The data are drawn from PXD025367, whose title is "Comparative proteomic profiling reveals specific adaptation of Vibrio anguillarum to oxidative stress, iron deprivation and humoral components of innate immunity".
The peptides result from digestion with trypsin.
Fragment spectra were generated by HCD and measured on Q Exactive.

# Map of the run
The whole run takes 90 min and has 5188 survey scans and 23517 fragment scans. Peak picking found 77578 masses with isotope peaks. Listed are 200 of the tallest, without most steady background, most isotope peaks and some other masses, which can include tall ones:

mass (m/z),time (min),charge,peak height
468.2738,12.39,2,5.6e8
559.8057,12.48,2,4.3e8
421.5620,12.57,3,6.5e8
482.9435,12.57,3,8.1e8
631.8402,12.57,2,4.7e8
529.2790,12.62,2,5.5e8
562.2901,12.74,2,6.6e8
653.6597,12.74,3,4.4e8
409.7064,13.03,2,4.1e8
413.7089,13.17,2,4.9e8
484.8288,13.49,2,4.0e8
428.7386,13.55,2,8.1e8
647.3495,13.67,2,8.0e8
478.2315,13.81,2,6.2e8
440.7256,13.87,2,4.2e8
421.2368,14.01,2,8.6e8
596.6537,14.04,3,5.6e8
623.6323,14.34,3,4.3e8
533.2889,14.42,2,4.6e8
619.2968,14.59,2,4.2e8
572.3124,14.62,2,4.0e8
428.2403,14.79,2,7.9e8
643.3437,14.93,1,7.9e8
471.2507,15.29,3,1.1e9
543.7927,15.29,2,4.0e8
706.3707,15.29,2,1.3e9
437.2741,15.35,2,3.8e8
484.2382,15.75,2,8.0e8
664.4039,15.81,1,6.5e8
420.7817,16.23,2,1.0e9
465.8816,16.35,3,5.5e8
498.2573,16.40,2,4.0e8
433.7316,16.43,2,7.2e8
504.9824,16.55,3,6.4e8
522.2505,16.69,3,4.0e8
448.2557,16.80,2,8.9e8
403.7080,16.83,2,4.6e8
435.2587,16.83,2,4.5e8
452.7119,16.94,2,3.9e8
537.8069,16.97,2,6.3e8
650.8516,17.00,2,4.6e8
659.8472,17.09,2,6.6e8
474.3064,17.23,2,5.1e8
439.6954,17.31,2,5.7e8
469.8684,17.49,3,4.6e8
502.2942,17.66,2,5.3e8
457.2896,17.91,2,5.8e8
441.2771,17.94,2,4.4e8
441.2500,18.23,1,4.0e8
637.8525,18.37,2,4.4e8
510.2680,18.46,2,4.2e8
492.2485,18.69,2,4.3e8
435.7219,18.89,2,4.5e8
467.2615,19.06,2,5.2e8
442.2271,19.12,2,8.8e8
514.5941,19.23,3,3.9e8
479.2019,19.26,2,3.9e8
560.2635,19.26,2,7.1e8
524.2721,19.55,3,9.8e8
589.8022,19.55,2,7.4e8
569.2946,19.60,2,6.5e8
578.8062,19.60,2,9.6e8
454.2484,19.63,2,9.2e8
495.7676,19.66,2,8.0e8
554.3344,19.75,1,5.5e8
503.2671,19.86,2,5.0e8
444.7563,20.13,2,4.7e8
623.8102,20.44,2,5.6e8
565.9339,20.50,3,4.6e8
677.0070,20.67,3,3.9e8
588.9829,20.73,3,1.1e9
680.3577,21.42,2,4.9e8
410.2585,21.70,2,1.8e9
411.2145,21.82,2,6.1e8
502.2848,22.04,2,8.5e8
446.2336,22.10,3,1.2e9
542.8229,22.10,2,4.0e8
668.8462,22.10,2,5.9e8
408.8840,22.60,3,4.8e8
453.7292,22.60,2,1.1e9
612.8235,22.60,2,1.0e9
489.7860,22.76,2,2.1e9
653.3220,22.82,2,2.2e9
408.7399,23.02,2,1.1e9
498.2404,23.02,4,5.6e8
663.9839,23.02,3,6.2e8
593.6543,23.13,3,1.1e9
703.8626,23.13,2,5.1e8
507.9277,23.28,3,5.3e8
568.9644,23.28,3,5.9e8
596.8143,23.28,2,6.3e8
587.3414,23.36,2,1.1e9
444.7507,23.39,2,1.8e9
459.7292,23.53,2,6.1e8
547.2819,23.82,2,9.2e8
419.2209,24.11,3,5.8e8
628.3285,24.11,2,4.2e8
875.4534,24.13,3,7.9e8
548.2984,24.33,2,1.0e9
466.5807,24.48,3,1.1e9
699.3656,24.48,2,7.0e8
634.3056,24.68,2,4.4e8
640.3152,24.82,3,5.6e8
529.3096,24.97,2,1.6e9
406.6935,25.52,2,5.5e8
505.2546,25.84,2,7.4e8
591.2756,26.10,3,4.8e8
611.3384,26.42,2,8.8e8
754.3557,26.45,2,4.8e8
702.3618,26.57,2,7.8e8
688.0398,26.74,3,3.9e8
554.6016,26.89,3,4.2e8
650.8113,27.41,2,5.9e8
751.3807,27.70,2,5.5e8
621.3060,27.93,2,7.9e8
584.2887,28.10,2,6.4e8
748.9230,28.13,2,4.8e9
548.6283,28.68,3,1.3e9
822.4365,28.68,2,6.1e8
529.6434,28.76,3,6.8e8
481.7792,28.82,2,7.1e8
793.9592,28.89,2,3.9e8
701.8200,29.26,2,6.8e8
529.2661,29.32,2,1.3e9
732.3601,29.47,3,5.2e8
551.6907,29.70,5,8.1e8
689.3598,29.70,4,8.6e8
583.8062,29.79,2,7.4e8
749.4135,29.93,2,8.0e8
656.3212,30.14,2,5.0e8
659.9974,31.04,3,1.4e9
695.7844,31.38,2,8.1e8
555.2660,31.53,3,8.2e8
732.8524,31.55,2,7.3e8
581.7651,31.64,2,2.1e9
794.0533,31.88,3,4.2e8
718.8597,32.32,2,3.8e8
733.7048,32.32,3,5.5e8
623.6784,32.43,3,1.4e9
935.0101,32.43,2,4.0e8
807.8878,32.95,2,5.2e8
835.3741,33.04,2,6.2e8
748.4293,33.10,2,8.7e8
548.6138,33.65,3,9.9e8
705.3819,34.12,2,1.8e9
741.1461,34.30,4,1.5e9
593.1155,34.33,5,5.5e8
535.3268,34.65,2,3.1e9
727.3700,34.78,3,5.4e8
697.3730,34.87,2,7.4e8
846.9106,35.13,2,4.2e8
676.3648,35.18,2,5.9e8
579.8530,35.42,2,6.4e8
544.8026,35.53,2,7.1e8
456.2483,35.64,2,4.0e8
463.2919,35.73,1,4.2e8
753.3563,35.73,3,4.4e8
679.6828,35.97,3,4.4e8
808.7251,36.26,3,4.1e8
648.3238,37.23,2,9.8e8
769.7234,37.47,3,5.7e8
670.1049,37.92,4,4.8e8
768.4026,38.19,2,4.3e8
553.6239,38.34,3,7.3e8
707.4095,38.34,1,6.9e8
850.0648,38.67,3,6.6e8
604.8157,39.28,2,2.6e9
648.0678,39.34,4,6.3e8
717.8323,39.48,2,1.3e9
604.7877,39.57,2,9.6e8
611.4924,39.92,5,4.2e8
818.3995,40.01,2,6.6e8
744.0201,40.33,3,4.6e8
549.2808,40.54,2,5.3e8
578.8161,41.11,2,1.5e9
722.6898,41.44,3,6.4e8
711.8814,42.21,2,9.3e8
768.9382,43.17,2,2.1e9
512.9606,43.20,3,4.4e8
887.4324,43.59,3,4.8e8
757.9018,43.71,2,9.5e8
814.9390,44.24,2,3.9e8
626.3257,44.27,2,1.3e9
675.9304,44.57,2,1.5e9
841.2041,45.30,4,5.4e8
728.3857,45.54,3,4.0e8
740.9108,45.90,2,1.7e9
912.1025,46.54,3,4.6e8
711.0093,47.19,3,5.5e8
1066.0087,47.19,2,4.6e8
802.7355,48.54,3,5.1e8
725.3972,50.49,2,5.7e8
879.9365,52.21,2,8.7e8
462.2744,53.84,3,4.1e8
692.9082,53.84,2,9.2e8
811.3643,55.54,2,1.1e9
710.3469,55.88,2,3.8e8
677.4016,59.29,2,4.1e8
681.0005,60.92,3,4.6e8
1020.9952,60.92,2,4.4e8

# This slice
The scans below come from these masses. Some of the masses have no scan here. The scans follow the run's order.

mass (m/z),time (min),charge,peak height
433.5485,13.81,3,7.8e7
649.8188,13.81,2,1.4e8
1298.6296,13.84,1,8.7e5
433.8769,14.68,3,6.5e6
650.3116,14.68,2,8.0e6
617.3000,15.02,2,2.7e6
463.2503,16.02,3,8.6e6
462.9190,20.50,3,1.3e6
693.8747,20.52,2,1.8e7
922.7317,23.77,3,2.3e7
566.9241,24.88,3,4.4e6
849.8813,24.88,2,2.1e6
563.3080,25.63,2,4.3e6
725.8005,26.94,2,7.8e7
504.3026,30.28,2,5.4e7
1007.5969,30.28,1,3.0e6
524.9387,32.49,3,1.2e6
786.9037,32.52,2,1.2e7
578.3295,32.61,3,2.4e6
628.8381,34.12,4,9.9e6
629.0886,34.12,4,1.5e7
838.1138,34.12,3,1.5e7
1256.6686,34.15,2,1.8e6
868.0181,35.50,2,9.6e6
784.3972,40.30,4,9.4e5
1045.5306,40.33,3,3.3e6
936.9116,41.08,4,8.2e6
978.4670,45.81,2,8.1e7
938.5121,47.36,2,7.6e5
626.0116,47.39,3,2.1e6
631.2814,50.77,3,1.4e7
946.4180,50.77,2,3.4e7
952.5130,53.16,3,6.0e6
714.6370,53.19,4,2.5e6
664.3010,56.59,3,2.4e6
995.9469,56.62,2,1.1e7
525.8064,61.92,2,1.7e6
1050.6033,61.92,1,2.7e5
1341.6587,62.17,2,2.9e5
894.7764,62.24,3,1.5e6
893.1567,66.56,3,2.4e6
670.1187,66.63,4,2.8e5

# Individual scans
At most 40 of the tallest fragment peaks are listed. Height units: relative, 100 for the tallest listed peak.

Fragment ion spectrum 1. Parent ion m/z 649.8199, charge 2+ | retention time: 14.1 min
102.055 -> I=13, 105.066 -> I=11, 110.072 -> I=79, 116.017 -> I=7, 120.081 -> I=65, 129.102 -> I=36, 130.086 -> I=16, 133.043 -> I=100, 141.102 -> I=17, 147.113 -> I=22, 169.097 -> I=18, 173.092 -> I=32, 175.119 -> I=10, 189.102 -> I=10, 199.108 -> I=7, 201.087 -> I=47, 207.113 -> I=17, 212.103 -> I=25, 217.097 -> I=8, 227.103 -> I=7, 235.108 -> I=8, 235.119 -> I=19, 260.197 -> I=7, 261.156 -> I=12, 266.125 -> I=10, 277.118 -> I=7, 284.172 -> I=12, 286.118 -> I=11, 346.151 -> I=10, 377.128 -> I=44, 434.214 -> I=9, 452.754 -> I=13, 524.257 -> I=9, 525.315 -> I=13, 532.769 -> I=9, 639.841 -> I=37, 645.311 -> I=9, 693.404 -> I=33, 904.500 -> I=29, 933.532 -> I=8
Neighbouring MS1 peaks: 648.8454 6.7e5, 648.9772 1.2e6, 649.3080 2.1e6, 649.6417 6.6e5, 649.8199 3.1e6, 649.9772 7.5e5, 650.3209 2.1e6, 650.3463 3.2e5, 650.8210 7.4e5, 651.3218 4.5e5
Best match: FSC[+57.0215]PNPAHQLK
Probability: 99%
Peaks accounted for: 110.07 [H immonium], 120.08 [F immonium], 129.10 [y1-H2O+], 130.09 [y1-NH3+], 133.04 [C(cam) immonium], 141.10 [int PA-CO], 147.11 [y1+], 169.10 [int PA], 207.11 [a2+], 212.10 [int PN], 217.10 [b2-H2O+], 235.11 [b2+], 260.20 [y2+], 266.13 [int HQ], 377.13 [b3-H2O+], 434.21 [int PAHQ], 452.75 [y8++], 524.26 [y9-NH3++], 525.32 [y4+], 532.77 [y9++], 645.31 [int PNPAHQ], 693.40 [y6+], 904.50 [y8+]

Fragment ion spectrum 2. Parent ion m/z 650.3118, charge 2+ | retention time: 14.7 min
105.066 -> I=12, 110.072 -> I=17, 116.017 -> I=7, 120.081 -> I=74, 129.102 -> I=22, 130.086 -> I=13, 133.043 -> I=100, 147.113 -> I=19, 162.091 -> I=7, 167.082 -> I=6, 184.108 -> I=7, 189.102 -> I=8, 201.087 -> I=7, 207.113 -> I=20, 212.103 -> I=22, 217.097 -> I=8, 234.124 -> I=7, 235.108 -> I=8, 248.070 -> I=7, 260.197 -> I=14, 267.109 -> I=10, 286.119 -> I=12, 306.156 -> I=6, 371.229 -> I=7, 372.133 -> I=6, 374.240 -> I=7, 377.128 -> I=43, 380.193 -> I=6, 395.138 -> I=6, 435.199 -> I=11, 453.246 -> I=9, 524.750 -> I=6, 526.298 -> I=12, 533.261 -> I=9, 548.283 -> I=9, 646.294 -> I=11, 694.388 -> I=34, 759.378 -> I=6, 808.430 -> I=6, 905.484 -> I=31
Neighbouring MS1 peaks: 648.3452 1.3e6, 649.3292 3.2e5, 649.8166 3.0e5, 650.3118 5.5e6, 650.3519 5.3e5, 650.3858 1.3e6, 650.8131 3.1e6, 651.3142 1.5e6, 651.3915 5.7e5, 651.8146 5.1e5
Compared with scan 1, the neutral mass is about 0.98 Da heavier. Shared peaks include that scan's b2+, y1+ and y2+. Shifted by that mass, divided by the ion's charge: that scan's y4+ to 526.30, y6+ to 694.39, y8+ to 905.48, y8++ to 453.25, y9++ to 533.26.
Best match: FSC[+57.0215]PNPAHQ[+0.9840]LK
Probability: 95%
Peaks accounted for: 110.07 [H immonium], 120.08 [F immonium], 129.10 [y1-H2O+], 130.09 [y1-NH3+], 133.04 [C(cam) immonium], 147.11 [y1+], 184.11 [int PN-CO], 207.11 [a2+], 212.10 [int PN], 217.10 [b2-H2O+], 235.11 [b2+], 248.07 [int SC[+57.0215]], 260.20 [y2+], 267.11 [int HQ[+0.9840]], 306.16 [int PAH], 371.23 [y3-H2O+], 372.13 [int C[+57.0215]PN], 377.13 [b3-H2O+], 380.19 [int HQ[+0.9840]L], 395.14 [b3+], 435.20 [int PAHQ[+0.9840]], 453.25 [y8++], 524.75 [y9-NH3++], 526.30 [y4+], 533.26 [y9++], 548.28 [int PAHQ[+0.9840]L], 646.29 [int PNPAHQ[+0.9840]], 694.39 [y6+], 808.43 [y7+], 905.48 [y8+]

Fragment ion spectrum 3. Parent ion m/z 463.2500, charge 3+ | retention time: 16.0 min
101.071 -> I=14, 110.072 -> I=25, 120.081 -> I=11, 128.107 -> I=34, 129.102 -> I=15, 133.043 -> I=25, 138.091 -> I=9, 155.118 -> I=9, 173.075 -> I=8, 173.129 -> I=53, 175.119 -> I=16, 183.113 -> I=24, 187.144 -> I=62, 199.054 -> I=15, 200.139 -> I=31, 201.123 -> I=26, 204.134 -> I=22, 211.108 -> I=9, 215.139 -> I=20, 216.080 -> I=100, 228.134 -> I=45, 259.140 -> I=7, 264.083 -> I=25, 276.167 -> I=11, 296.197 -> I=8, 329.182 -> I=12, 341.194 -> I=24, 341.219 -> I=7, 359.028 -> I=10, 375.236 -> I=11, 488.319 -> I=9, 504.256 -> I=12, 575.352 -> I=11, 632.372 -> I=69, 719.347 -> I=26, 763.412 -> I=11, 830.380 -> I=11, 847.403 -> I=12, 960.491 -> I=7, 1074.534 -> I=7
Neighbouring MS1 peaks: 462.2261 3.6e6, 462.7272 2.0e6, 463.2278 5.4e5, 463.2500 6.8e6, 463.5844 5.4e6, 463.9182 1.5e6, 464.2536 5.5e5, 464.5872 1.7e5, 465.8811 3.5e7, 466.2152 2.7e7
Best match: VTLNLQSQYHGK
Probability: 99%
Peaks accounted for: 101.07 [Q immonium], 110.07 [H immonium], 129.10 [y1-H2O+], 173.13 [a2+], 183.11 [b2-H2O+], 201.12 [b2+], 204.13 [y2+], 296.20 [b3-H2O+], 329.18 [int TLN], 341.19 [y3+], 341.22 [int LNL], 504.26 [y4+], 719.35 [y6+], 830.38 [y7-NH3+], 847.40 [y7+], 960.49 [y8+], 1074.53 [y9+]

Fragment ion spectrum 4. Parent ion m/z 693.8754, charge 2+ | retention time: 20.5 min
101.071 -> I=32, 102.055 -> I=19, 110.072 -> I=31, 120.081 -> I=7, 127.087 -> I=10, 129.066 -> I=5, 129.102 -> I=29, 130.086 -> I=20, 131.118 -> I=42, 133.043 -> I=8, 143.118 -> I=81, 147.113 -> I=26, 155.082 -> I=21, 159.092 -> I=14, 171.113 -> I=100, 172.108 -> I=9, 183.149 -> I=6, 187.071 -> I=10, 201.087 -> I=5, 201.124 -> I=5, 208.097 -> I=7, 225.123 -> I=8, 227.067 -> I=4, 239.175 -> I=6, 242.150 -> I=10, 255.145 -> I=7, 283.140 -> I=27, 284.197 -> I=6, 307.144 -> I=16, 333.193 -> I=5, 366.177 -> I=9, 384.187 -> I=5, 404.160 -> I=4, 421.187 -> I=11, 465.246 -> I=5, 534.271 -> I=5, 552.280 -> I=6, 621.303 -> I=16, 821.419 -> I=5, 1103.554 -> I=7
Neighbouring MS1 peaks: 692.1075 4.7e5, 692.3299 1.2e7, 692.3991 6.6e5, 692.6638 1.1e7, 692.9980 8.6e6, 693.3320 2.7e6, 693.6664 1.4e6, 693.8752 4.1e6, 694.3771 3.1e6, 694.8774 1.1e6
Best match: AVLPGQTVSLNC[+57.0215]K
Probability: 99%
Peaks accounted for: 101.07 [Q immonium], 127.09 [int PG-CO], 129.10 [y1-H2O+], 130.09 [y1-NH3+], 133.04 [C(cam) immonium], 143.12 [a2+], 147.11 [y1+], 155.08 [int PG], 171.11 [b2+], 201.12 [int TV], 283.14 [int PGQ], 284.20 [b3+], 307.14 [y2+], 384.19 [int PGQT], 404.16 [y3-NH3+], 421.19 [y3+], 534.27 [y4+], 552.28 [y10++], 621.30 [y5+], 821.42 [y7+], 1103.55 [y10+]

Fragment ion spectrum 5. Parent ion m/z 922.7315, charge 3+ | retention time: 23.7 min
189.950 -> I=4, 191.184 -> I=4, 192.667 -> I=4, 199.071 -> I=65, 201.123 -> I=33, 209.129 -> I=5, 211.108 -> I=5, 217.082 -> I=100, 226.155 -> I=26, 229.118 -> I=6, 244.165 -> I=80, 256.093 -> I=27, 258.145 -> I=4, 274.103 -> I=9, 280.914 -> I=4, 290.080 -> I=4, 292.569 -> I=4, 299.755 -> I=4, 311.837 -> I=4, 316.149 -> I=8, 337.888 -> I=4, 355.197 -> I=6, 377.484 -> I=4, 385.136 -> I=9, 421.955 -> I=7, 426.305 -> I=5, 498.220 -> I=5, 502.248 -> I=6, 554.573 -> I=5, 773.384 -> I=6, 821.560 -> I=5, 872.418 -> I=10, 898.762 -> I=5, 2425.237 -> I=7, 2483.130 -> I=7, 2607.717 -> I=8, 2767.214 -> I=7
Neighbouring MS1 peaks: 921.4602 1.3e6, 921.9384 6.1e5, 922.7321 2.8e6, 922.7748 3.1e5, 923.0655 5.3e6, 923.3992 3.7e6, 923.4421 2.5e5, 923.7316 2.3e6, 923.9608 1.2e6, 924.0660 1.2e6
Best match: GESEVTC[+57.0215]STNGQWSHSFPIC[+57.0215]EEPK
Probability: 60%
Lower-ranked matches: something else (40%)
Peaks accounted for: 226.16 [y2-H2O+], 244.17 [y2+], 256.09 [b3-H2O+], 274.10 [b3+], 316.15 [int SEV], 355.20 [y3-H2O+], 385.14 [b4-H2O+], 502.25 [y4+], 872.42 [y7+]

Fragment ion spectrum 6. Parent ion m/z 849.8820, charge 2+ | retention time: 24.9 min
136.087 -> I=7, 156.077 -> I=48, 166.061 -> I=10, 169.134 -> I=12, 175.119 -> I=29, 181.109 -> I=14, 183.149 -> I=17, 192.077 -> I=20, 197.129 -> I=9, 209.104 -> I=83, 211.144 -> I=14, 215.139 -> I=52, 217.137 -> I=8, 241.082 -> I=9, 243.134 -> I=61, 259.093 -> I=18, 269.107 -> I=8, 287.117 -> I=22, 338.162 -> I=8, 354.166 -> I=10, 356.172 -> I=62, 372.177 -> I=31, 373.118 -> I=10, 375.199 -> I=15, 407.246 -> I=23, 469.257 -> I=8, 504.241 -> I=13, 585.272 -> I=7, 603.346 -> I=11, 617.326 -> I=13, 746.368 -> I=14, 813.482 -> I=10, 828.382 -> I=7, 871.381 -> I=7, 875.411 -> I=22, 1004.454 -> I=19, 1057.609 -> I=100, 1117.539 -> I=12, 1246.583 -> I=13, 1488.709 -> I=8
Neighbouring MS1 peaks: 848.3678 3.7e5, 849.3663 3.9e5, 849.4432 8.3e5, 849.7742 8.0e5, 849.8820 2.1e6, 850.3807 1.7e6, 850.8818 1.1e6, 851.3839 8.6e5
Best match: AHFLQAC[+57.0215]PDC[+57.0215]LVMH
Probability: 90%
Peaks accounted for: 156.08 [y1+], 181.11 [a2+], 209.10 [b2+], 269.11 [y2-H2O+], 287.12 [y2+], 338.16 [b3-H2O+], 356.17 [b3+], 373.12 [int C[+57.0215]PD], 469.26 [b4+], 585.27 [int PDC[+57.0215]LV], 828.38 [b7+], 871.38 [y7+]

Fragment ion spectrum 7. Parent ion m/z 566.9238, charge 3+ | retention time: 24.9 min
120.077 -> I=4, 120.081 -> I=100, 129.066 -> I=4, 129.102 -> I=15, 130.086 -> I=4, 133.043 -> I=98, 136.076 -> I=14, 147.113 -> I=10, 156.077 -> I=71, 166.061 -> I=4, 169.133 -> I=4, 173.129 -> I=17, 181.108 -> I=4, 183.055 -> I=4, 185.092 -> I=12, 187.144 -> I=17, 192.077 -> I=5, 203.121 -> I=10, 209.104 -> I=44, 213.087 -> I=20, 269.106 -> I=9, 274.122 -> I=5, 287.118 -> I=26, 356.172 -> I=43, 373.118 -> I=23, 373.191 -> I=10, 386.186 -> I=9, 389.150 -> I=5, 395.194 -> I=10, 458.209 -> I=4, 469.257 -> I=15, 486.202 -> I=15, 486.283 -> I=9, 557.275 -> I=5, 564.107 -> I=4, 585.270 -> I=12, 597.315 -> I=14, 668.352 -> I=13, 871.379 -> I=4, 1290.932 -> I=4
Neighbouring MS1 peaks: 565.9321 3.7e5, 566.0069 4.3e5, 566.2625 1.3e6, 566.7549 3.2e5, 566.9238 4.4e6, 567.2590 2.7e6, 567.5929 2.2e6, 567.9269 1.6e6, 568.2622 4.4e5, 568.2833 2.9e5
The same neutral mass as scan 6, at another charge and at about the same time. Recurring here: that scan's b2+, b3+, b4+, y1+, y2+ and y7+.
Best match: AHFLQAC[+57.0215]PDC[+57.0215]LVMH
Probability: 99%
Peaks accounted for: 120.08 [F immonium], 133.04 [C(cam) immonium], 156.08 [y1+], 181.11 [a2+], 185.09 [int PD-CO], 209.10 [b2+], 213.09 [int PD], 269.11 [y2-H2O+], 274.12 [int C[+57.0215]L], 287.12 [y2+], 356.17 [b3+], 373.12 [int C[+57.0215]PD], 373.19 [int C[+57.0215]LV], 386.19 [y3+], 389.15 [int DC[+57.0215]L], 469.26 [b4+], 486.20 [int PDC[+57.0215]L], 585.27 [int PDC[+57.0215]LV], 597.32 [b5+], 668.35 [b6+], 871.38 [y7+]

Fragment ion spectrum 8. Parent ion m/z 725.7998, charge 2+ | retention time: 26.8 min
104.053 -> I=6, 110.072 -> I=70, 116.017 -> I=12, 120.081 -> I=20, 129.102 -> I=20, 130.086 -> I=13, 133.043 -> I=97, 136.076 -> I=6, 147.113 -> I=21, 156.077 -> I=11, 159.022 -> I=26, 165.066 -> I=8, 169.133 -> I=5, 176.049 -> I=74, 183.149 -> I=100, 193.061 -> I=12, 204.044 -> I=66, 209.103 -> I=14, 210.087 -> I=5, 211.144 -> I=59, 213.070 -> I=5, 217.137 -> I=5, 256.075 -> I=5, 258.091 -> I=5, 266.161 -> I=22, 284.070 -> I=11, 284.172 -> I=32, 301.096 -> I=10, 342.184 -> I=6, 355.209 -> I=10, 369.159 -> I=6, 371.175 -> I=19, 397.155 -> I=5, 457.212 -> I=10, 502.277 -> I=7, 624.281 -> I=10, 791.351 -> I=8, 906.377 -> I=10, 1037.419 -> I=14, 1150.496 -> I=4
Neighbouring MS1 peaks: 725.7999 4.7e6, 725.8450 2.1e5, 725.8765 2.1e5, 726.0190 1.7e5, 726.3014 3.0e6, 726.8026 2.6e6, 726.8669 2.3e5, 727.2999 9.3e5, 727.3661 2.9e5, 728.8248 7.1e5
Best match: [+43.0058]-C[+57.0215]PLMDC[+57.0215]EFAHK
Probability: 90%
Peaks accounted for: 104.05 [M immonium], 110.07 [H immonium], 120.08 [F immonium], 129.10 [y1-H2O+], 130.09 [y1-NH3+], 133.04 [C(cam) immonium], 147.11 [y1+], 176.05 [a1+], 183.15 [int PL-CO], 204.04 [b1+], 209.10 [int AH], 211.14 [int PL], 266.16 [y2-H2O+], 284.17 [y2+], 301.10 [b2+], 342.18 [int PLM], 355.21 [y3+], 457.21 [int PLMD], 502.28 [y4+], 624.28 [y10++], 791.35 [y6+], 906.38 [y7+], 1037.42 [y8+], 1150.50 [y9+]

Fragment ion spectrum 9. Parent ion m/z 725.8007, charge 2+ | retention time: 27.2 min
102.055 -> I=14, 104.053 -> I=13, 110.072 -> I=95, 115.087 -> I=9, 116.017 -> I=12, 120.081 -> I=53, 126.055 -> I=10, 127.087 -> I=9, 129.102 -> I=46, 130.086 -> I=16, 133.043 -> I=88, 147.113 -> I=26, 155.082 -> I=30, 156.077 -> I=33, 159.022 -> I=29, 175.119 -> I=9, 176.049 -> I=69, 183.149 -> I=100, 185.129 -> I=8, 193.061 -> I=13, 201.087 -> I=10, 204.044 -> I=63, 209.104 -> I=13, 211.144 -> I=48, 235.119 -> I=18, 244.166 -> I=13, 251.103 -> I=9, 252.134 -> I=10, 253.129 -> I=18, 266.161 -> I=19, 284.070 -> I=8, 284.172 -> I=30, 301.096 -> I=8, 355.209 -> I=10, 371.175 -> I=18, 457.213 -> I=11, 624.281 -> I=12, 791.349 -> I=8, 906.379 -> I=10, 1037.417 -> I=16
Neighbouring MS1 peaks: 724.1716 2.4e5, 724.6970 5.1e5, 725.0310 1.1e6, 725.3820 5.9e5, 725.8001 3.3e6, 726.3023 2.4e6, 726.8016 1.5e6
Same precursor as scan 8 and at about the same time. The peaks in common include that scan's b2+, y1+, y2+, y3+, y6+, y7+, y8+ and y10++.
Best match: [+43.0058]-C[+57.0215]PLMDC[+57.0215]EFAHK
Probability: 90%
Peaks accounted for: 102.06 [E immonium], 104.05 [M immonium], 110.07 [H immonium], 120.08 [F immonium], 129.10 [y1-H2O+], 130.09 [y1-NH3+], 133.04 [C(cam) immonium], 147.11 [y1+], 176.05 [a1+], 183.15 [int PL-CO], 204.04 [b1+], 209.10 [int AH], 211.14 [int PL], 266.16 [y2-H2O+], 284.17 [y2+], 301.10 [b2+], 355.21 [y3+], 457.21 [int PLMD], 624.28 [y10++], 791.35 [y6+], 906.38 [y7+], 1037.42 [y8+]

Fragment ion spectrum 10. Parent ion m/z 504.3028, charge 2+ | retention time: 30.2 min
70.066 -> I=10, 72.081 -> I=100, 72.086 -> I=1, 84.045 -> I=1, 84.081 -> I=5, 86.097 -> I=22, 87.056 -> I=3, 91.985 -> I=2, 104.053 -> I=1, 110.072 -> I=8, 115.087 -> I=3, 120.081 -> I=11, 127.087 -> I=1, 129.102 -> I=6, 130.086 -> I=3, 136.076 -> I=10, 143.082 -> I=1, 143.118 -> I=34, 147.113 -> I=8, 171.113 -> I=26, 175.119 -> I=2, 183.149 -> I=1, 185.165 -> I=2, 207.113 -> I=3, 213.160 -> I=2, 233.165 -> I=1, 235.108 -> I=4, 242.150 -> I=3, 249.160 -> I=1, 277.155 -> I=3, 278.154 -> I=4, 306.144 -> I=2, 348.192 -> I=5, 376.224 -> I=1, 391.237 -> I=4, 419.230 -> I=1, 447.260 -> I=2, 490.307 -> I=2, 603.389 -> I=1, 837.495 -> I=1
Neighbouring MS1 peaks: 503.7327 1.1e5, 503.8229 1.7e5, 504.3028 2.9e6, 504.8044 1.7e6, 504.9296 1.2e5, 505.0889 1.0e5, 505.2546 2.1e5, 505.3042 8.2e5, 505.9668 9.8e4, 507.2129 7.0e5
Best match: VAAYLVLMK
Probability: 99%
Peaks accounted for: 72.08 [V immonium], 84.08 [K-NH3 immonium], 86.10 [L/I immonium], 104.05 [M immonium], 115.09 [int AA-CO], 129.10 [y1-H2O+], 130.09 [y1-NH3+], 136.08 [Y immonium], 143.08 [int AA], 143.12 [a2+], 147.11 [y1+], 171.11 [b2+], 185.17 [int LV-CO], 207.11 [int AY-CO], 213.16 [int LV], 235.11 [int AY], 242.15 [b3+], 249.16 [int YL-CO], 277.16 [int YL], 278.15 [y2+], 306.14 [int AAY], 348.19 [int AYL], 376.22 [int YLV], 391.24 [y3+], 419.23 [int AAYL], 447.26 [int AYLV], 490.31 [y4+], 603.39 [y5+], 837.50 [y7+]

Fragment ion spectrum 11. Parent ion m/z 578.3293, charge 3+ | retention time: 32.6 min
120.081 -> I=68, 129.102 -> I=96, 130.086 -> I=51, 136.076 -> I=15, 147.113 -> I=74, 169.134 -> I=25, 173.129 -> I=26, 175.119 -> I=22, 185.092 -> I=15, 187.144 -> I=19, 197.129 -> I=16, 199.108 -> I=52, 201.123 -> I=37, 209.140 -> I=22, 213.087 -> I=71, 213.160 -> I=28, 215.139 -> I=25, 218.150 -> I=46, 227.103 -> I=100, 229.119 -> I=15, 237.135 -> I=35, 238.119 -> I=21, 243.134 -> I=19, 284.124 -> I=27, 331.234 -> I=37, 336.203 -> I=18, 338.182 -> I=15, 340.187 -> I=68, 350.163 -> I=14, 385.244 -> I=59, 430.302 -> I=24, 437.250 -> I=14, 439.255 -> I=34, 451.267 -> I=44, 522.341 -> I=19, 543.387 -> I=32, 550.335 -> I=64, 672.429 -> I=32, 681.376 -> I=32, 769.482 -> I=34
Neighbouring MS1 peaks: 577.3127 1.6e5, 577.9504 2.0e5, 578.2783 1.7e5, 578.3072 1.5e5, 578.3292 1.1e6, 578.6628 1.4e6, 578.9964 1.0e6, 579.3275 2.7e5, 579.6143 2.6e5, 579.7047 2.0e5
Best match: LTVHVMPDAPEIVLAK
Probability: 99%
Peaks accounted for: 129.10 [y1-H2O+], 130.09 [y1-NH3+], 147.11 [y1+], 185.09 [int PD-CO], 187.14 [a2+], 197.13 [b2-H2O+], 199.11 [int PE-CO], 201.12 [y2-NH3+], 209.14 [int VH-CO], 213.09 [int PD], 213.16 [int IV], 215.14 [b2+], 218.15 [y2+], 227.10 [int PE], 237.14 [int VH], 243.13 [int EI], 284.12 [int PDA], 331.23 [y3+], 336.20 [int VHV], 338.18 [int TVH], 340.19 [int PEI], 385.24 [y7++], 430.30 [y4+], 437.25 [int TVHV], 439.26 [int PEIV], 451.27 [b4+], 522.34 [a5+], 543.39 [y5+], 550.34 [b5+], 672.43 [y6+], 681.38 [b6+], 769.48 [y7+]

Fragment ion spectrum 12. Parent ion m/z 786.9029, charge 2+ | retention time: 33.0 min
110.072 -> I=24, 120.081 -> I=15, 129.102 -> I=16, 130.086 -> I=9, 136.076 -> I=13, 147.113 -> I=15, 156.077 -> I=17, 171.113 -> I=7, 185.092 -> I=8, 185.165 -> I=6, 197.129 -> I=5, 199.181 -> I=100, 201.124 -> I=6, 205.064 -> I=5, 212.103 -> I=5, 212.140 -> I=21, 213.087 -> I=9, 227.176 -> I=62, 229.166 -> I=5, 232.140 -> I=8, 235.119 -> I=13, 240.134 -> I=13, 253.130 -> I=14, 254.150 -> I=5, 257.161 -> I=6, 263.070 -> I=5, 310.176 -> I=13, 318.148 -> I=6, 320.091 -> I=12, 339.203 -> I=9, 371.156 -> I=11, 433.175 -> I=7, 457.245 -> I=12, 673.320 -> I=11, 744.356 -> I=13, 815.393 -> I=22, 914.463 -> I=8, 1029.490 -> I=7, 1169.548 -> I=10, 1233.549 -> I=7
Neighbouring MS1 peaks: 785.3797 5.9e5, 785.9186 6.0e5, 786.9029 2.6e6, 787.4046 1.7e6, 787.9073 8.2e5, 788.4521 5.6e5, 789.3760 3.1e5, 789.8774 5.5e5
Best match: IIIGM[+15.9949]DVAASEFYK
Probability: 99%
Peaks accounted for: 120.08 [F immonium], 129.10 [y1-H2O+], 130.09 [y1-NH3+], 136.08 [Y immonium], 147.11 [y1+], 171.11 [int IG], 199.18 [a2+], 205.06 [int GM[+15.9949]], 227.18 [b2+], 263.07 [int M[+15.9949]D], 310.18 [y2+], 318.15 [int IGM[+15.9949]], 320.09 [int GM[+15.9949]D], 433.18 [int IGM[+15.9949]D], 457.25 [y3+], 673.32 [y5+], 744.36 [y6+], 815.39 [y7+], 914.46 [y8+], 1029.49 [y9+], 1169.55 [y11-CH4SO+], 1233.55 [y11+]

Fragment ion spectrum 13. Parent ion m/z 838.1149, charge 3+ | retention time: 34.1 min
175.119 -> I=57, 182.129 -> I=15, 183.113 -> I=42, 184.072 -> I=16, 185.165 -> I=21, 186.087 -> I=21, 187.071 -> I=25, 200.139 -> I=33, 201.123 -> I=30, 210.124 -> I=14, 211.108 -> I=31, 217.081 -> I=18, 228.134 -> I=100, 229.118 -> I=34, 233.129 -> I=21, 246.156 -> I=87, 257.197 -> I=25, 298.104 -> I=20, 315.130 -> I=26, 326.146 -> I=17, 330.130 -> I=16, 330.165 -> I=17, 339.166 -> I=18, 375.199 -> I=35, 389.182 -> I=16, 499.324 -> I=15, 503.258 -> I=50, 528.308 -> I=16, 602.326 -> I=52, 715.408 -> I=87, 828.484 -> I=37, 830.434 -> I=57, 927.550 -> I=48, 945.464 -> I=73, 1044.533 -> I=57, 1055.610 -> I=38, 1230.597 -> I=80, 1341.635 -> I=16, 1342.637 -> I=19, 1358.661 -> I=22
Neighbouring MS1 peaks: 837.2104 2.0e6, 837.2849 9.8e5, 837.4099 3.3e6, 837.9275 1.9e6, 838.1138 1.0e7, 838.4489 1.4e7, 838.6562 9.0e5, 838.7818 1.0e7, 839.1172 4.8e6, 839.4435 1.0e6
Best match: KKLETDLVQVQGEVDDIVQEAR
Probability: 99%
Peaks accounted for: 175.12 [y1+], 186.09 [int QG], 187.07 [int GE], 200.14 [int VQ-CO], 201.12 [int DL-CO], 217.08 [int TD], 228.13 [int VQ], 229.12 [int DL], 246.16 [y2+], 257.20 [b2+], 315.13 [int QGE], 330.13 [int VDD], 330.17 [int TDL], 375.20 [y3+], 499.32 [b4+], 503.26 [y4+], 528.31 [b9++], 602.33 [y5+], 828.48 [b7+], 830.43 [y7+], 927.55 [b8+], 945.46 [y8+], 1044.53 [y9+], 1055.61 [b9+], 1230.60 [y11+], 1341.64 [y12-NH3+], 1342.64 [y12-NH3+ M+1], 1358.66 [y12+]

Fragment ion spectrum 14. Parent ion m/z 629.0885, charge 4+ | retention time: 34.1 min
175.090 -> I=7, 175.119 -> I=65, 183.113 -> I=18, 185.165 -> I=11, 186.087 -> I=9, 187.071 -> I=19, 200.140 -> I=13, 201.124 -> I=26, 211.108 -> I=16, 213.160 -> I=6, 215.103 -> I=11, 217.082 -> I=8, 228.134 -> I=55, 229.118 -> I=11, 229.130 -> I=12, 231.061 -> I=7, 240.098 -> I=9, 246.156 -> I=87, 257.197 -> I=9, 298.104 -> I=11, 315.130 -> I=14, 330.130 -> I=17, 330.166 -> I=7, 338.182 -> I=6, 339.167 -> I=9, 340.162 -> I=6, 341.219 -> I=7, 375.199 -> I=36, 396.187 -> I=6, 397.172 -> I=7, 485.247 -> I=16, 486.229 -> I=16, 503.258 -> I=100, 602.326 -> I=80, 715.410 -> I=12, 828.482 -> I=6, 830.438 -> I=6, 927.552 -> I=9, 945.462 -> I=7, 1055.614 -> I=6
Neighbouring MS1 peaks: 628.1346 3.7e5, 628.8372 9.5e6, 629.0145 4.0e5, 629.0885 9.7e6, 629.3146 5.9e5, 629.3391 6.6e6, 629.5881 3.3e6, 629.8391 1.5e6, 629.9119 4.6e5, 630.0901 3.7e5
Best match: KKLETDLVQVQGEVDDIVQEAR at M+1
Probability: 98%
Peaks accounted for: 175.12 [y1+], 185.17 [int LV-CO], 186.09 [int QG], 187.07 [int GE], 200.14 [int VQ-CO], 201.12 [int DL-CO], 213.16 [int LV], 215.10 [int VD], 217.08 [int TD], 228.13 [int VQ], 229.12 [int DL], 229.13 [y2-NH3+], 231.06 [int DD], 246.16 [y2+], 257.20 [b2+], 315.13 [int QGE], 330.13 [int VDD], 330.17 [int TDL], 341.22 [int LVQ], 375.20 [y3+], 485.25 [y4-H2O+], 486.23 [y4-NH3+], 503.26 [y4+], 602.33 [y5+], 828.48 [b7+], 830.44 [y7+], 927.55 [b8+], 945.46 [y8+], 1055.61 [b9+]

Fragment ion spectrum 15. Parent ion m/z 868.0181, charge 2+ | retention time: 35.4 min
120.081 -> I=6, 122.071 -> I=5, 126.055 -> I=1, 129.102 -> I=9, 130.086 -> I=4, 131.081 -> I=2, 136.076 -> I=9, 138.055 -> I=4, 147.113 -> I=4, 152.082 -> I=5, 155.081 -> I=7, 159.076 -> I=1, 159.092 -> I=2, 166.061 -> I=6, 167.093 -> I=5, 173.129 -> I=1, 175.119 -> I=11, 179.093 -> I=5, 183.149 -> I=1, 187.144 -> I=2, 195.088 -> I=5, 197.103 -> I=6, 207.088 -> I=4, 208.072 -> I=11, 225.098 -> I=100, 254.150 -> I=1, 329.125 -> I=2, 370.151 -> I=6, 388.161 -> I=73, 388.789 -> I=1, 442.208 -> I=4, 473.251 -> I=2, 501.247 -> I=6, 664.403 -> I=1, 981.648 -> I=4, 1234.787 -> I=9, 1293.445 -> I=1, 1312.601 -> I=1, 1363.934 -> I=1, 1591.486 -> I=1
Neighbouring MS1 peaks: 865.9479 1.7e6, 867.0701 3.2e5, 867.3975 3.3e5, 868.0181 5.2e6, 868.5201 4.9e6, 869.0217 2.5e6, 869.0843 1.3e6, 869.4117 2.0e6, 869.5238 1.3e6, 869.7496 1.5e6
Best match: SHYIPGVPLTVVVVVR
Probability: 65%
Lower-ranked matches: something else (35%)
Peaks accounted for: 136.08 [Y immonium], 155.08 [int PG], 175.12 [y1+], 197.10 [a2+], 207.09 [b2-H2O+], 225.10 [b2+], 254.15 [int PGV], 370.15 [b3-H2O+], 388.16 [b3+], 473.25 [a4+], 501.25 [b4+], 981.65 [y9+], 1234.79 [y12+]

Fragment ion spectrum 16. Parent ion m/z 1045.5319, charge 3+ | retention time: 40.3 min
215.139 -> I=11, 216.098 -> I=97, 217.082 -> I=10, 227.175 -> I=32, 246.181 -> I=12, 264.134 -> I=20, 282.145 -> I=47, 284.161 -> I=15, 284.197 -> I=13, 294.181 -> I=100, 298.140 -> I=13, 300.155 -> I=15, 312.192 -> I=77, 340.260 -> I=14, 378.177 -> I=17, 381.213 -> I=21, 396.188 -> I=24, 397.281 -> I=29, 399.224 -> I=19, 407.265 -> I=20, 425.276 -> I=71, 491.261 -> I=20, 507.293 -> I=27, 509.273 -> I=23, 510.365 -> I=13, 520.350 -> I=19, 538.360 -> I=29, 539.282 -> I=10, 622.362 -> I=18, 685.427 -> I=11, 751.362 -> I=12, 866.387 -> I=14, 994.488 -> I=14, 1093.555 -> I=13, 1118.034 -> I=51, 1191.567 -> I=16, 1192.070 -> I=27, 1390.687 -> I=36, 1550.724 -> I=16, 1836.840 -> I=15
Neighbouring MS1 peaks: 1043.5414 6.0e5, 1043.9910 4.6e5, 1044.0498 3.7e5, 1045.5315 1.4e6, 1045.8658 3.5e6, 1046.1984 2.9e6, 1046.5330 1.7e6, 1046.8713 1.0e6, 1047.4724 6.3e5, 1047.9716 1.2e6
Best match: SQPTILLFPTTVSAQC[+57.0215]PAEVKDEDNFVK
Probability: 90%
Peaks accounted for: 216.10 [b2+], 246.18 [y2+], 282.15 [int PTT-H2O], 294.18 [int PTI-H2O], 298.14 [int PAE], 300.16 [int PTT], 312.19 [int PTI], 340.26 [int ILL], 396.19 [b4-H2O+], 399.22 [int PTTV], 425.28 [int PTIL], 507.29 [y4+], 509.27 [b5-H2O+], 538.36 [int PTILL], 622.36 [b6-H2O+], 685.43 [int PTILLF], 751.36 [y6+], 866.39 [y7+], 994.49 [y8+], 1093.56 [y9+], 1118.03 [y20++], 1191.57 [y21++], 1192.07 [y21++ M+1], 1390.69 [y12+], 1550.72 [y13+], 1836.84 [y16+]

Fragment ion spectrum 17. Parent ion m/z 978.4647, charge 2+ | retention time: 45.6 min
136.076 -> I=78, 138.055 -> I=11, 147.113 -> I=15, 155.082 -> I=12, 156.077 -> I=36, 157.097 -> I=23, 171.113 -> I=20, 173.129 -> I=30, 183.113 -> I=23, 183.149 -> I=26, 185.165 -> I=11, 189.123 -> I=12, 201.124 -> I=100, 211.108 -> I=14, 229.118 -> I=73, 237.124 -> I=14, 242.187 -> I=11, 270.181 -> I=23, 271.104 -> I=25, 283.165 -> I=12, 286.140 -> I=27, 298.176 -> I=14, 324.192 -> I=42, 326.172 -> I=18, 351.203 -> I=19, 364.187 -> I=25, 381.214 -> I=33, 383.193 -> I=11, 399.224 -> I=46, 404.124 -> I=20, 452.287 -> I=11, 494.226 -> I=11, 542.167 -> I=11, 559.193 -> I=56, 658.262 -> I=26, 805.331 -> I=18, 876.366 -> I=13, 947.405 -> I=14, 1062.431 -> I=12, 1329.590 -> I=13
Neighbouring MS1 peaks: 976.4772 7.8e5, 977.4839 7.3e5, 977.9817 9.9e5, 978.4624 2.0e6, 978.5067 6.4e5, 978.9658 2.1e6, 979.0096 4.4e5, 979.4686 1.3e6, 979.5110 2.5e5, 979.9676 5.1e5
Best match: EVLGVEGPIDAAFVC[+57.0215]QDH
Probability: 99%
Peaks accounted for: 155.08 [int GP], 156.08 [y1+], 157.10 [int GV], 171.11 [int LG], 201.12 [a2+], 211.11 [b2-H2O+], 229.12 [b2+], 270.18 [int VLG], 271.10 [y2+], 286.14 [int GVE], 324.19 [b3-H2O+], 326.17 [int PID], 381.21 [b4-H2O+], 383.19 [int VEGP], 399.22 [b4+], 404.12 [int C[+57.0215]QD], 542.17 [y4-NH3+], 559.19 [y4+], 658.26 [y5+], 805.33 [y6+], 876.37 [y7+], 947.41 [y8+], 1062.43 [y9+], 1329.59 [y12+]

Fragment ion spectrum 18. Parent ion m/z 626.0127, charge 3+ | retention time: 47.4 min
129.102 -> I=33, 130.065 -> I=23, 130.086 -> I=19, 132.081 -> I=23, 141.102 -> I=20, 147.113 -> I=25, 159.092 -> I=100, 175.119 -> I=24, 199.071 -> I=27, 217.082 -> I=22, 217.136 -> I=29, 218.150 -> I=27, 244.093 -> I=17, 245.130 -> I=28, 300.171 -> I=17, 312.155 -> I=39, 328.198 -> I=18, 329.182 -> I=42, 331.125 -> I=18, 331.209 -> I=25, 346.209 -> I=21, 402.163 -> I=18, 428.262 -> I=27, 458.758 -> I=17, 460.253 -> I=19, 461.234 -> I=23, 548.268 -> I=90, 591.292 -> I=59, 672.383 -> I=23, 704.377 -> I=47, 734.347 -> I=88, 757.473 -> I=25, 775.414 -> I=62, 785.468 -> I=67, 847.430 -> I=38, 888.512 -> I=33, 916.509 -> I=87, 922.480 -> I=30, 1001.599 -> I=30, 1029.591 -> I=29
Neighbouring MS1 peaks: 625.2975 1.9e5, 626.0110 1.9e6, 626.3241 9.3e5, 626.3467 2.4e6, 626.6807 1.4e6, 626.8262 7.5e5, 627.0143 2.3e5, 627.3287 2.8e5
Best match: SALRPFLMILWSDQAK
Probability: 99%
Peaks accounted for: 129.10 [y1-H2O+], 130.09 [y1-NH3+], 147.11 [y1+], 159.09 [W immonium], 218.15 [y2+], 244.09 [int DQ], 245.13 [int PF], 300.17 [int LW], 328.20 [y3-H2O+], 329.18 [y3-NH3+], 331.13 [int SDQ], 346.21 [y3+], 402.16 [int SDQA], 428.26 [b4+], 458.76 [b8++], 461.23 [y4+], 548.27 [y5+], 672.38 [b6+], 734.35 [y6+], 757.47 [a7+], 785.47 [b7+], 847.43 [y7+], 888.51 [a8+], 916.51 [b8+], 1001.60 [a9+], 1029.59 [b9+]

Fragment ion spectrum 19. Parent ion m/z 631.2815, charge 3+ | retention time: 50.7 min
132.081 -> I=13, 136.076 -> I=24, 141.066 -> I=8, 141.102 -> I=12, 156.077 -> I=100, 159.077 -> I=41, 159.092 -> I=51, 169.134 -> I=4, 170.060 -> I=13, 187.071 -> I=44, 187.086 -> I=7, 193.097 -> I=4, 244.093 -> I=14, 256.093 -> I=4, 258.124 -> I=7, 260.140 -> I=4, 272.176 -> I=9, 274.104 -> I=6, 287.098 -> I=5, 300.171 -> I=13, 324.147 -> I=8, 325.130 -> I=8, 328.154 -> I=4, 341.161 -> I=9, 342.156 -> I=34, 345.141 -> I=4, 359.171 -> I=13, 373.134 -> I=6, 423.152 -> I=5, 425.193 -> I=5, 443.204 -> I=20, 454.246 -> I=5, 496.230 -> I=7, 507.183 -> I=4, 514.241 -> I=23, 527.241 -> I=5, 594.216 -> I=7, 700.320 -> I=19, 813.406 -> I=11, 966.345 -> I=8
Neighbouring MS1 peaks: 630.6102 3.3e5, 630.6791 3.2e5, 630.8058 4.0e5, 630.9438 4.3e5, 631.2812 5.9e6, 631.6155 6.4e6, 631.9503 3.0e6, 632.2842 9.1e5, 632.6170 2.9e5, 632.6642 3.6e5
Best match: DAGESGYDNGIIWATWH
Probability: 99%
Peaks accounted for: 136.08 [Y immonium], 156.08 [y1+], 159.08 [a2+], 159.09 [W immonium], 187.07 [b2+], 244.09 [b3+], 256.09 [int GES-H2O], 258.12 [int WA], 272.18 [int IW-CO], 274.10 [int GES], 287.10 [int DNG], 300.17 [int IW], 324.15 [y2-H2O+], 341.16 [int WAT-H2O], 342.16 [y2+], 345.14 [a4+], 359.17 [int WAT], 373.13 [b4+], 423.15 [int SGYD], 425.19 [y3-H2O+], 443.20 [y3+], 496.23 [y4-H2O+], 514.24 [y4+], 700.32 [y5+], 813.41 [y6+], 966.35 [b10+]

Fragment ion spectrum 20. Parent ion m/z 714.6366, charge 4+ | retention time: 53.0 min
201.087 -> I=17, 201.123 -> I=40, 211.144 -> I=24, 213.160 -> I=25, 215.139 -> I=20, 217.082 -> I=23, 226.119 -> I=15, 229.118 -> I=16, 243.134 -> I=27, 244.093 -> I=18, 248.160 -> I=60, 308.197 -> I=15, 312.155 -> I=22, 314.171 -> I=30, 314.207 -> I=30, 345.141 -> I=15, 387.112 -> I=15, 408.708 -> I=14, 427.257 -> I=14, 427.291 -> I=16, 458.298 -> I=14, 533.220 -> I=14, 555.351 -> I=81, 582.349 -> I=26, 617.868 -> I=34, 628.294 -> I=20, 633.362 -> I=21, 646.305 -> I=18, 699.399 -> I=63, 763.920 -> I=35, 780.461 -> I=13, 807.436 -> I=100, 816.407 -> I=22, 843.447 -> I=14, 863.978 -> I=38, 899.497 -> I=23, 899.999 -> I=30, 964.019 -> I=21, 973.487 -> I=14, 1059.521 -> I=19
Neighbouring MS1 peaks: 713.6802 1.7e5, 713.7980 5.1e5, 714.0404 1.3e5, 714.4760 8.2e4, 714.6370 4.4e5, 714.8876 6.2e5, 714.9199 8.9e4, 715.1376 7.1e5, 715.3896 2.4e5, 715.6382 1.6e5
Best match: STQDTIVALEALSEYALNRPQPPITK
Probability: 99%
Peaks accounted for: 201.09 [int EA], 201.12 [int LS], 211.14 [int PI], 213.16 [int IV], 215.14 [int TI], 217.08 [int DT], 226.12 [int PQ], 243.13 [int LE], 244.09 [int QD], 248.16 [y2+], 308.20 [int PPI], 314.17 [int ALE], 314.21 [int TIV], 345.14 [int TQD], 427.26 [int LEAL], 458.30 [y4+], 533.22 [b5+], 555.35 [y5+], 582.35 [y10++], 617.87 [y11++], 628.29 [b6-H2O+], 646.31 [b6+], 699.40 [y12++], 763.92 [y13++], 780.46 [y7+], 807.44 [y14++], 816.41 [b8+], 863.98 [y15++], 899.50 [y16++], 900.00 [y16++ M+1], 964.02 [y17++]

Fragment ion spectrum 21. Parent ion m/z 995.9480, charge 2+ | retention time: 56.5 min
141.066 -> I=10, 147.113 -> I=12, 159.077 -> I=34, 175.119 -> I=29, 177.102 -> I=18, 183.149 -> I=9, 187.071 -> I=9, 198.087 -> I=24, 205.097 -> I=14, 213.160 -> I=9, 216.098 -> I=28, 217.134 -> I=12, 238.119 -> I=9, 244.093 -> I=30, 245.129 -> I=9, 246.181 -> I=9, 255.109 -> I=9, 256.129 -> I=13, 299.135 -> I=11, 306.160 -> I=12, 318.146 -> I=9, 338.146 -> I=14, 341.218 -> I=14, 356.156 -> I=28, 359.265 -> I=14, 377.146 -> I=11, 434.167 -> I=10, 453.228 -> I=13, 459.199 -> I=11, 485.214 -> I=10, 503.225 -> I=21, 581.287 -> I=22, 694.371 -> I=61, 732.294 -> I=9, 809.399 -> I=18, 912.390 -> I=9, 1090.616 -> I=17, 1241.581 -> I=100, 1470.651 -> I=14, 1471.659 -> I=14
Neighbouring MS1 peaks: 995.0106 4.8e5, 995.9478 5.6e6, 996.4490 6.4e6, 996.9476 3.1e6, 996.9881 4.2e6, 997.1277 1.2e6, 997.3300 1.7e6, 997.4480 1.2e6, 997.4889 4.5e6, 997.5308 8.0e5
Best match: TGGTGFGGDPFGMDLGAFMR
Probability: 99%
Peaks accounted for: 141.07 [b2-H2O+], 159.08 [b2+], 175.12 [y1+], 177.10 [int GF-CO], 198.09 [b3-H2O+], 205.10 [int GF], 216.10 [b3+], 217.13 [int PF-CO], 245.13 [int PF], 299.14 [b4-H2O+], 306.16 [y2+], 356.16 [b5-H2O+], 377.15 [int FGGD], 453.23 [y3+], 503.23 [b6-H2O+], 581.29 [y5+], 694.37 [y6+], 732.29 [b9-H2O+], 809.40 [y7+], 1241.58 [y11+], 1470.65 [y14+], 1471.66 [y14+ M+1]

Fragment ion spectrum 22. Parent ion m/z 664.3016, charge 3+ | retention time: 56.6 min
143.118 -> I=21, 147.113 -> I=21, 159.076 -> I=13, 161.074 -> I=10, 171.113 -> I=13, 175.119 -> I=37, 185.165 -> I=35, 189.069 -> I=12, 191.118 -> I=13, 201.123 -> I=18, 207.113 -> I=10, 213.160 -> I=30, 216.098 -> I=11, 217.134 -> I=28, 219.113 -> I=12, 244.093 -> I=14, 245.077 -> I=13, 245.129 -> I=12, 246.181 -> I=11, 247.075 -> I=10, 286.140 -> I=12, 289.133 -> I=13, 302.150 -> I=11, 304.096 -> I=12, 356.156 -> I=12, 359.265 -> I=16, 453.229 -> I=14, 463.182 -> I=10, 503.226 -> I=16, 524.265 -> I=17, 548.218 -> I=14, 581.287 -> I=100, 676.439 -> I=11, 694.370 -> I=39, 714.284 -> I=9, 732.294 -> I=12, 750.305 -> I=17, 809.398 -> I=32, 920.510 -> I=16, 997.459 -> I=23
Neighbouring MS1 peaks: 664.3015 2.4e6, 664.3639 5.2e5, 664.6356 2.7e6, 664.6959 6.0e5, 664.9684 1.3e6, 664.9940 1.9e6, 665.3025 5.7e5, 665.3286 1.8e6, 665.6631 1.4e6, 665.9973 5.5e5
The same neutral mass as scan 21, in a different charge state and at about the same time. Shared peaks include scan 21's b2+, b3+, y1+, y3+, y5+, y6+ and y7+.
Best match: TGGTGFGGDPFGMDLGAFMR
Probability: 99%
Peaks accounted for: 143.12 [int LG-CO], 159.08 [b2+], 161.07 [int GM-CO], 171.11 [int LG], 175.12 [y1+], 189.07 [int GM], 191.12 [int AF-CO], 216.10 [b3+], 217.13 [int PF-CO], 219.11 [int AF], 245.13 [int PF], 247.08 [int MD], 286.14 [int DLG], 289.13 [y2-NH3+], 302.15 [int PFG], 304.10 [int GMD], 356.16 [b5-H2O+], 453.23 [y3+], 503.23 [b6-H2O+], 524.27 [y4+], 548.22 [int PFGMD], 581.29 [y5+], 694.37 [y6+], 732.29 [b9-H2O+], 750.31 [b9+], 809.40 [y7+], 997.46 [y9+]
Further peaks fit a co-eluting peptide: AGDADGDGMLGLDEFAVLVK, 3+, precursor 664.99. Ions: 147.11 [y1+], 244.09 [b3+], 246.18 [y2+], 359.27 [y3+], 676.44 [y6+], 920.51 [y8+]

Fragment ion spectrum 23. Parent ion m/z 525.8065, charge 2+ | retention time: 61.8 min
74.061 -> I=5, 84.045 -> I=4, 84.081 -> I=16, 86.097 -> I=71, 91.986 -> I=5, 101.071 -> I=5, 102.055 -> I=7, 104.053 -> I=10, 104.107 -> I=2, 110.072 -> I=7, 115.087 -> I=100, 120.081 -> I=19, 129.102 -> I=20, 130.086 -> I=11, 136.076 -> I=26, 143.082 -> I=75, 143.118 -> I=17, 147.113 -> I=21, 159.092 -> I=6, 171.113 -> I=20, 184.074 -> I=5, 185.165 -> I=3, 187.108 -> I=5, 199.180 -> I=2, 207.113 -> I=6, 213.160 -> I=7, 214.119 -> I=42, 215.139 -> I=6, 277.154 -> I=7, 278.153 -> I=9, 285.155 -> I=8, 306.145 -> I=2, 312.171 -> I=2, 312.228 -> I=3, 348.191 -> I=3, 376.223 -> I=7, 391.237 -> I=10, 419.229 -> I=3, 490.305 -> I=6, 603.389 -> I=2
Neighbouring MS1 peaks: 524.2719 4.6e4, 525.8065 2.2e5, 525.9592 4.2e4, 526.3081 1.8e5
Compared with scan 10, the neutral mass is about 43.01 Da heavier. Recurring here: that scan's y1+, y2+, y3+, y4+ and y5+. Moved by the same mass: scan 10's b2+ to 214.12, b3+ to 285.16.
Best match: [+43.0058]-VAAYLVLMK
Probability: 85%
Lower-ranked matches: something else (15%)
Peaks accounted for: 84.08 [K-NH3 immonium], 86.10 [L/I immonium], 104.05 [M immonium], 115.09 [a1+], 129.10 [y1-H2O+], 130.09 [y1-NH3+], 136.08 [Y immonium], 143.08 [b1+], 147.11 [y1+], 185.17 [int LV-CO], 213.16 [int LV], 214.12 [b2+], 277.15 [int YL], 278.15 [y2+], 285.16 [b3+], 306.15 [int AAY], 348.19 [int AYL], 376.22 [int YLV], 391.24 [y3+], 419.23 [int AAYL], 490.31 [y4+], 603.39 [y5+]

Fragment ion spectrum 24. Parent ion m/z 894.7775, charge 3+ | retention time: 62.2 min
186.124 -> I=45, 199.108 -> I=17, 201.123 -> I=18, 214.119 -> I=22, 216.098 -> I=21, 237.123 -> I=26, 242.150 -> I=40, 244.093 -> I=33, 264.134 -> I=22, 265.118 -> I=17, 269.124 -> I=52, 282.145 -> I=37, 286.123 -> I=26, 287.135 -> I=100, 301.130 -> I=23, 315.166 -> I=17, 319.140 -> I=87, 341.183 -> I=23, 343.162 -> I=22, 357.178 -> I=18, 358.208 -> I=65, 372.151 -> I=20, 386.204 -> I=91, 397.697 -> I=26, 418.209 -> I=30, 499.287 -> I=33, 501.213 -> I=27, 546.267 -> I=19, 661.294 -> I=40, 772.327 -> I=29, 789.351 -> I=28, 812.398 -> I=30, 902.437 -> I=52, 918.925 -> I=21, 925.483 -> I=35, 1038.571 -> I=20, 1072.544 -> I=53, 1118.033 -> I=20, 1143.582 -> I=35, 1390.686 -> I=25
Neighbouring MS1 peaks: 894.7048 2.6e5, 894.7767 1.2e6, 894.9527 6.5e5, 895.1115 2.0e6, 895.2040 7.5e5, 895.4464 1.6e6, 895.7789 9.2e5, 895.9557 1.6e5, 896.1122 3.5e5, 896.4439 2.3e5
Best match: ATNVLSDTTVAAMTYAGILQDQVYH
Probability: 90%
Peaks accounted for: 186.12 [int NV-CO], 201.12 [int LS], 214.12 [int NV], 216.10 [int TN], 237.12 [int TY-CO], 242.15 [int LQ], 244.09 [int QD], 265.12 [int TY], 269.12 [b3-H2O+], 287.14 [b3+], 301.13 [y2-H2O+], 315.17 [int TNV], 319.14 [y2+], 343.16 [int DQV], 357.18 [int LQD], 358.21 [a4+], 372.15 [int QDQ], 386.20 [b4+], 418.21 [y3+], 499.29 [b5+], 546.27 [y4+], 661.29 [y5+], 772.33 [y6-NH3+], 789.35 [y6+], 902.44 [y7+], 1072.54 [y9+], 1143.58 [y10+]

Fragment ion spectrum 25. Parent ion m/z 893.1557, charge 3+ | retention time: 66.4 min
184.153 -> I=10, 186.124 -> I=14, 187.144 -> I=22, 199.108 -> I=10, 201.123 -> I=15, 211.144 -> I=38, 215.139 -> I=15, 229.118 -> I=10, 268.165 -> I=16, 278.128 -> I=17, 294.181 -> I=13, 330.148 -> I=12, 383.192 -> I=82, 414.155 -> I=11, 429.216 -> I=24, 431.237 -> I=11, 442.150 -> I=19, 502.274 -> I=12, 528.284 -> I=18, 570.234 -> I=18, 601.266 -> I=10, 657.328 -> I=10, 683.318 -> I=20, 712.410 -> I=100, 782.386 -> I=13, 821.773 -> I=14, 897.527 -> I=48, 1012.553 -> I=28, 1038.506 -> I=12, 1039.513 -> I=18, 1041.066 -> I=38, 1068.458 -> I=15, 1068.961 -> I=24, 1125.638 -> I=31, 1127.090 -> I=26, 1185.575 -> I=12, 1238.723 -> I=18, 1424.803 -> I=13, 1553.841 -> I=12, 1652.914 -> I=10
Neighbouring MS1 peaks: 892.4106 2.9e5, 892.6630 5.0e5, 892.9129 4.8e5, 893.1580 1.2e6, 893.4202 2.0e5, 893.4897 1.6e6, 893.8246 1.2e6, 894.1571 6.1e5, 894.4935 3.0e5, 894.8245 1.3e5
Best match: LTPIGDPTMVVEWLLDGKPLAAANR
Probability: 99%
Peaks accounted for: 186.12 [int GK], 187.14 [a2+], 199.11 [int TP], 201.12 [int VE-CO], 211.14 [int PI], 215.14 [b2+], 229.12 [int VE], 268.17 [int PIG], 294.18 [b3-H2O+], 330.15 [int PTM], 383.19 [int PIGD], 429.22 [int EWL], 431.24 [y4+], 502.27 [y5+], 528.28 [int VEWL], 657.33 [int PTMVVE], 712.41 [y7+], 821.77 [y23+++], 897.53 [y9+], 1012.55 [y10+], 1041.07 [y19++], 1125.64 [y11+], 1127.09 [y21++], 1238.72 [y12+], 1424.80 [y13+], 1553.84 [y14+], 1652.91 [y15+]

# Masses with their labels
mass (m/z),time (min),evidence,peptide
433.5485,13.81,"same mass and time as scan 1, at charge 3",FSC[+57.0215]PNPAHQLK
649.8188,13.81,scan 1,FSC[+57.0215]PNPAHQLK
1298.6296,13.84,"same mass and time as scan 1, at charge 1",FSC[+57.0215]PNPAHQLK
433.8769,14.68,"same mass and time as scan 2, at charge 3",FSC[+57.0215]PNPAHQ[+0.9840]LK
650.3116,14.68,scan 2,FSC[+57.0215]PNPAHQ[+0.9840]LK
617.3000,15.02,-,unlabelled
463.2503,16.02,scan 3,VTLNLQSQYHGK
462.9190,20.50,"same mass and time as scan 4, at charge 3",AVLPGQTVSLNC[+57.0215]K
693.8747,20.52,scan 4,AVLPGQTVSLNC[+57.0215]K
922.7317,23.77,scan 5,GESEVTC[+57.0215]STNGQWSHSFPIC[+57.0215]EEPK (uncertain)
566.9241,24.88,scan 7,AHFLQAC[+57.0215]PDC[+57.0215]LVMH
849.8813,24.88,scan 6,AHFLQAC[+57.0215]PDC[+57.0215]LVMH
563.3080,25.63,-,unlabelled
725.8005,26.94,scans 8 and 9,[+43.0058]-C[+57.0215]PLMDC[+57.0215]EFAHK
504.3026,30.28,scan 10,VAAYLVLMK
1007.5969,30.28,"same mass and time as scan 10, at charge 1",VAAYLVLMK
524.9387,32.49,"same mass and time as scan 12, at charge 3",IIIGM[+15.9949]DVAASEFYK
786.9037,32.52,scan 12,IIIGM[+15.9949]DVAASEFYK
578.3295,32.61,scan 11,LTVHVMPDAPEIVLAK
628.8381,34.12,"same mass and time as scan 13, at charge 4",KKLETDLVQVQGEVDDIVQEAR
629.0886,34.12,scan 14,KKLETDLVQVQGEVDDIVQEAR at M+1
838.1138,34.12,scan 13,KKLETDLVQVQGEVDDIVQEAR
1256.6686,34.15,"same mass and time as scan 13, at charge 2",KKLETDLVQVQGEVDDIVQEAR
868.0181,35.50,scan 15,SHYIPGVPLTVVVVVR (uncertain)
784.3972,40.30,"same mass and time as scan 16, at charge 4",SQPTILLFPTTVSAQC[+57.0215]PAEVKDEDNFVK
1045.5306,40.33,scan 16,SQPTILLFPTTVSAQC[+57.0215]PAEVKDEDNFVK
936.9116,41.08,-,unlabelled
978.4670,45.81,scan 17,EVLGVEGPIDAAFVC[+57.0215]QDH
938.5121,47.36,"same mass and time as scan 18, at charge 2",SALRPFLMILWSDQAK
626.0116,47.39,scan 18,SALRPFLMILWSDQAK
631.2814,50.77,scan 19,DAGESGYDNGIIWATWH
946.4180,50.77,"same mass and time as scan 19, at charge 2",DAGESGYDNGIIWATWH
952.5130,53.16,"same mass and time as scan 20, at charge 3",STQDTIVALEALSEYALNRPQPPITK
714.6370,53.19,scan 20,STQDTIVALEALSEYALNRPQPPITK
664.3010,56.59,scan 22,TGGTGFGGDPFGMDLGAFMR
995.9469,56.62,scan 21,TGGTGFGGDPFGMDLGAFMR
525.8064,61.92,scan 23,[+43.0058]-VAAYLVLMK
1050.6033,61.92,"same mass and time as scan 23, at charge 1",[+43.0058]-VAAYLVLMK
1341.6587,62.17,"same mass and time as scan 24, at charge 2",ATNVLSDTTVAAMTYAGILQDQVYH
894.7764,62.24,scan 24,ATNVLSDTTVAAMTYAGILQDQVYH
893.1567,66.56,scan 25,LTPIGDPTMVVEWLLDGKPLAAANR
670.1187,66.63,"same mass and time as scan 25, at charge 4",LTPIGDPTMVVEWLLDGKPLAAANR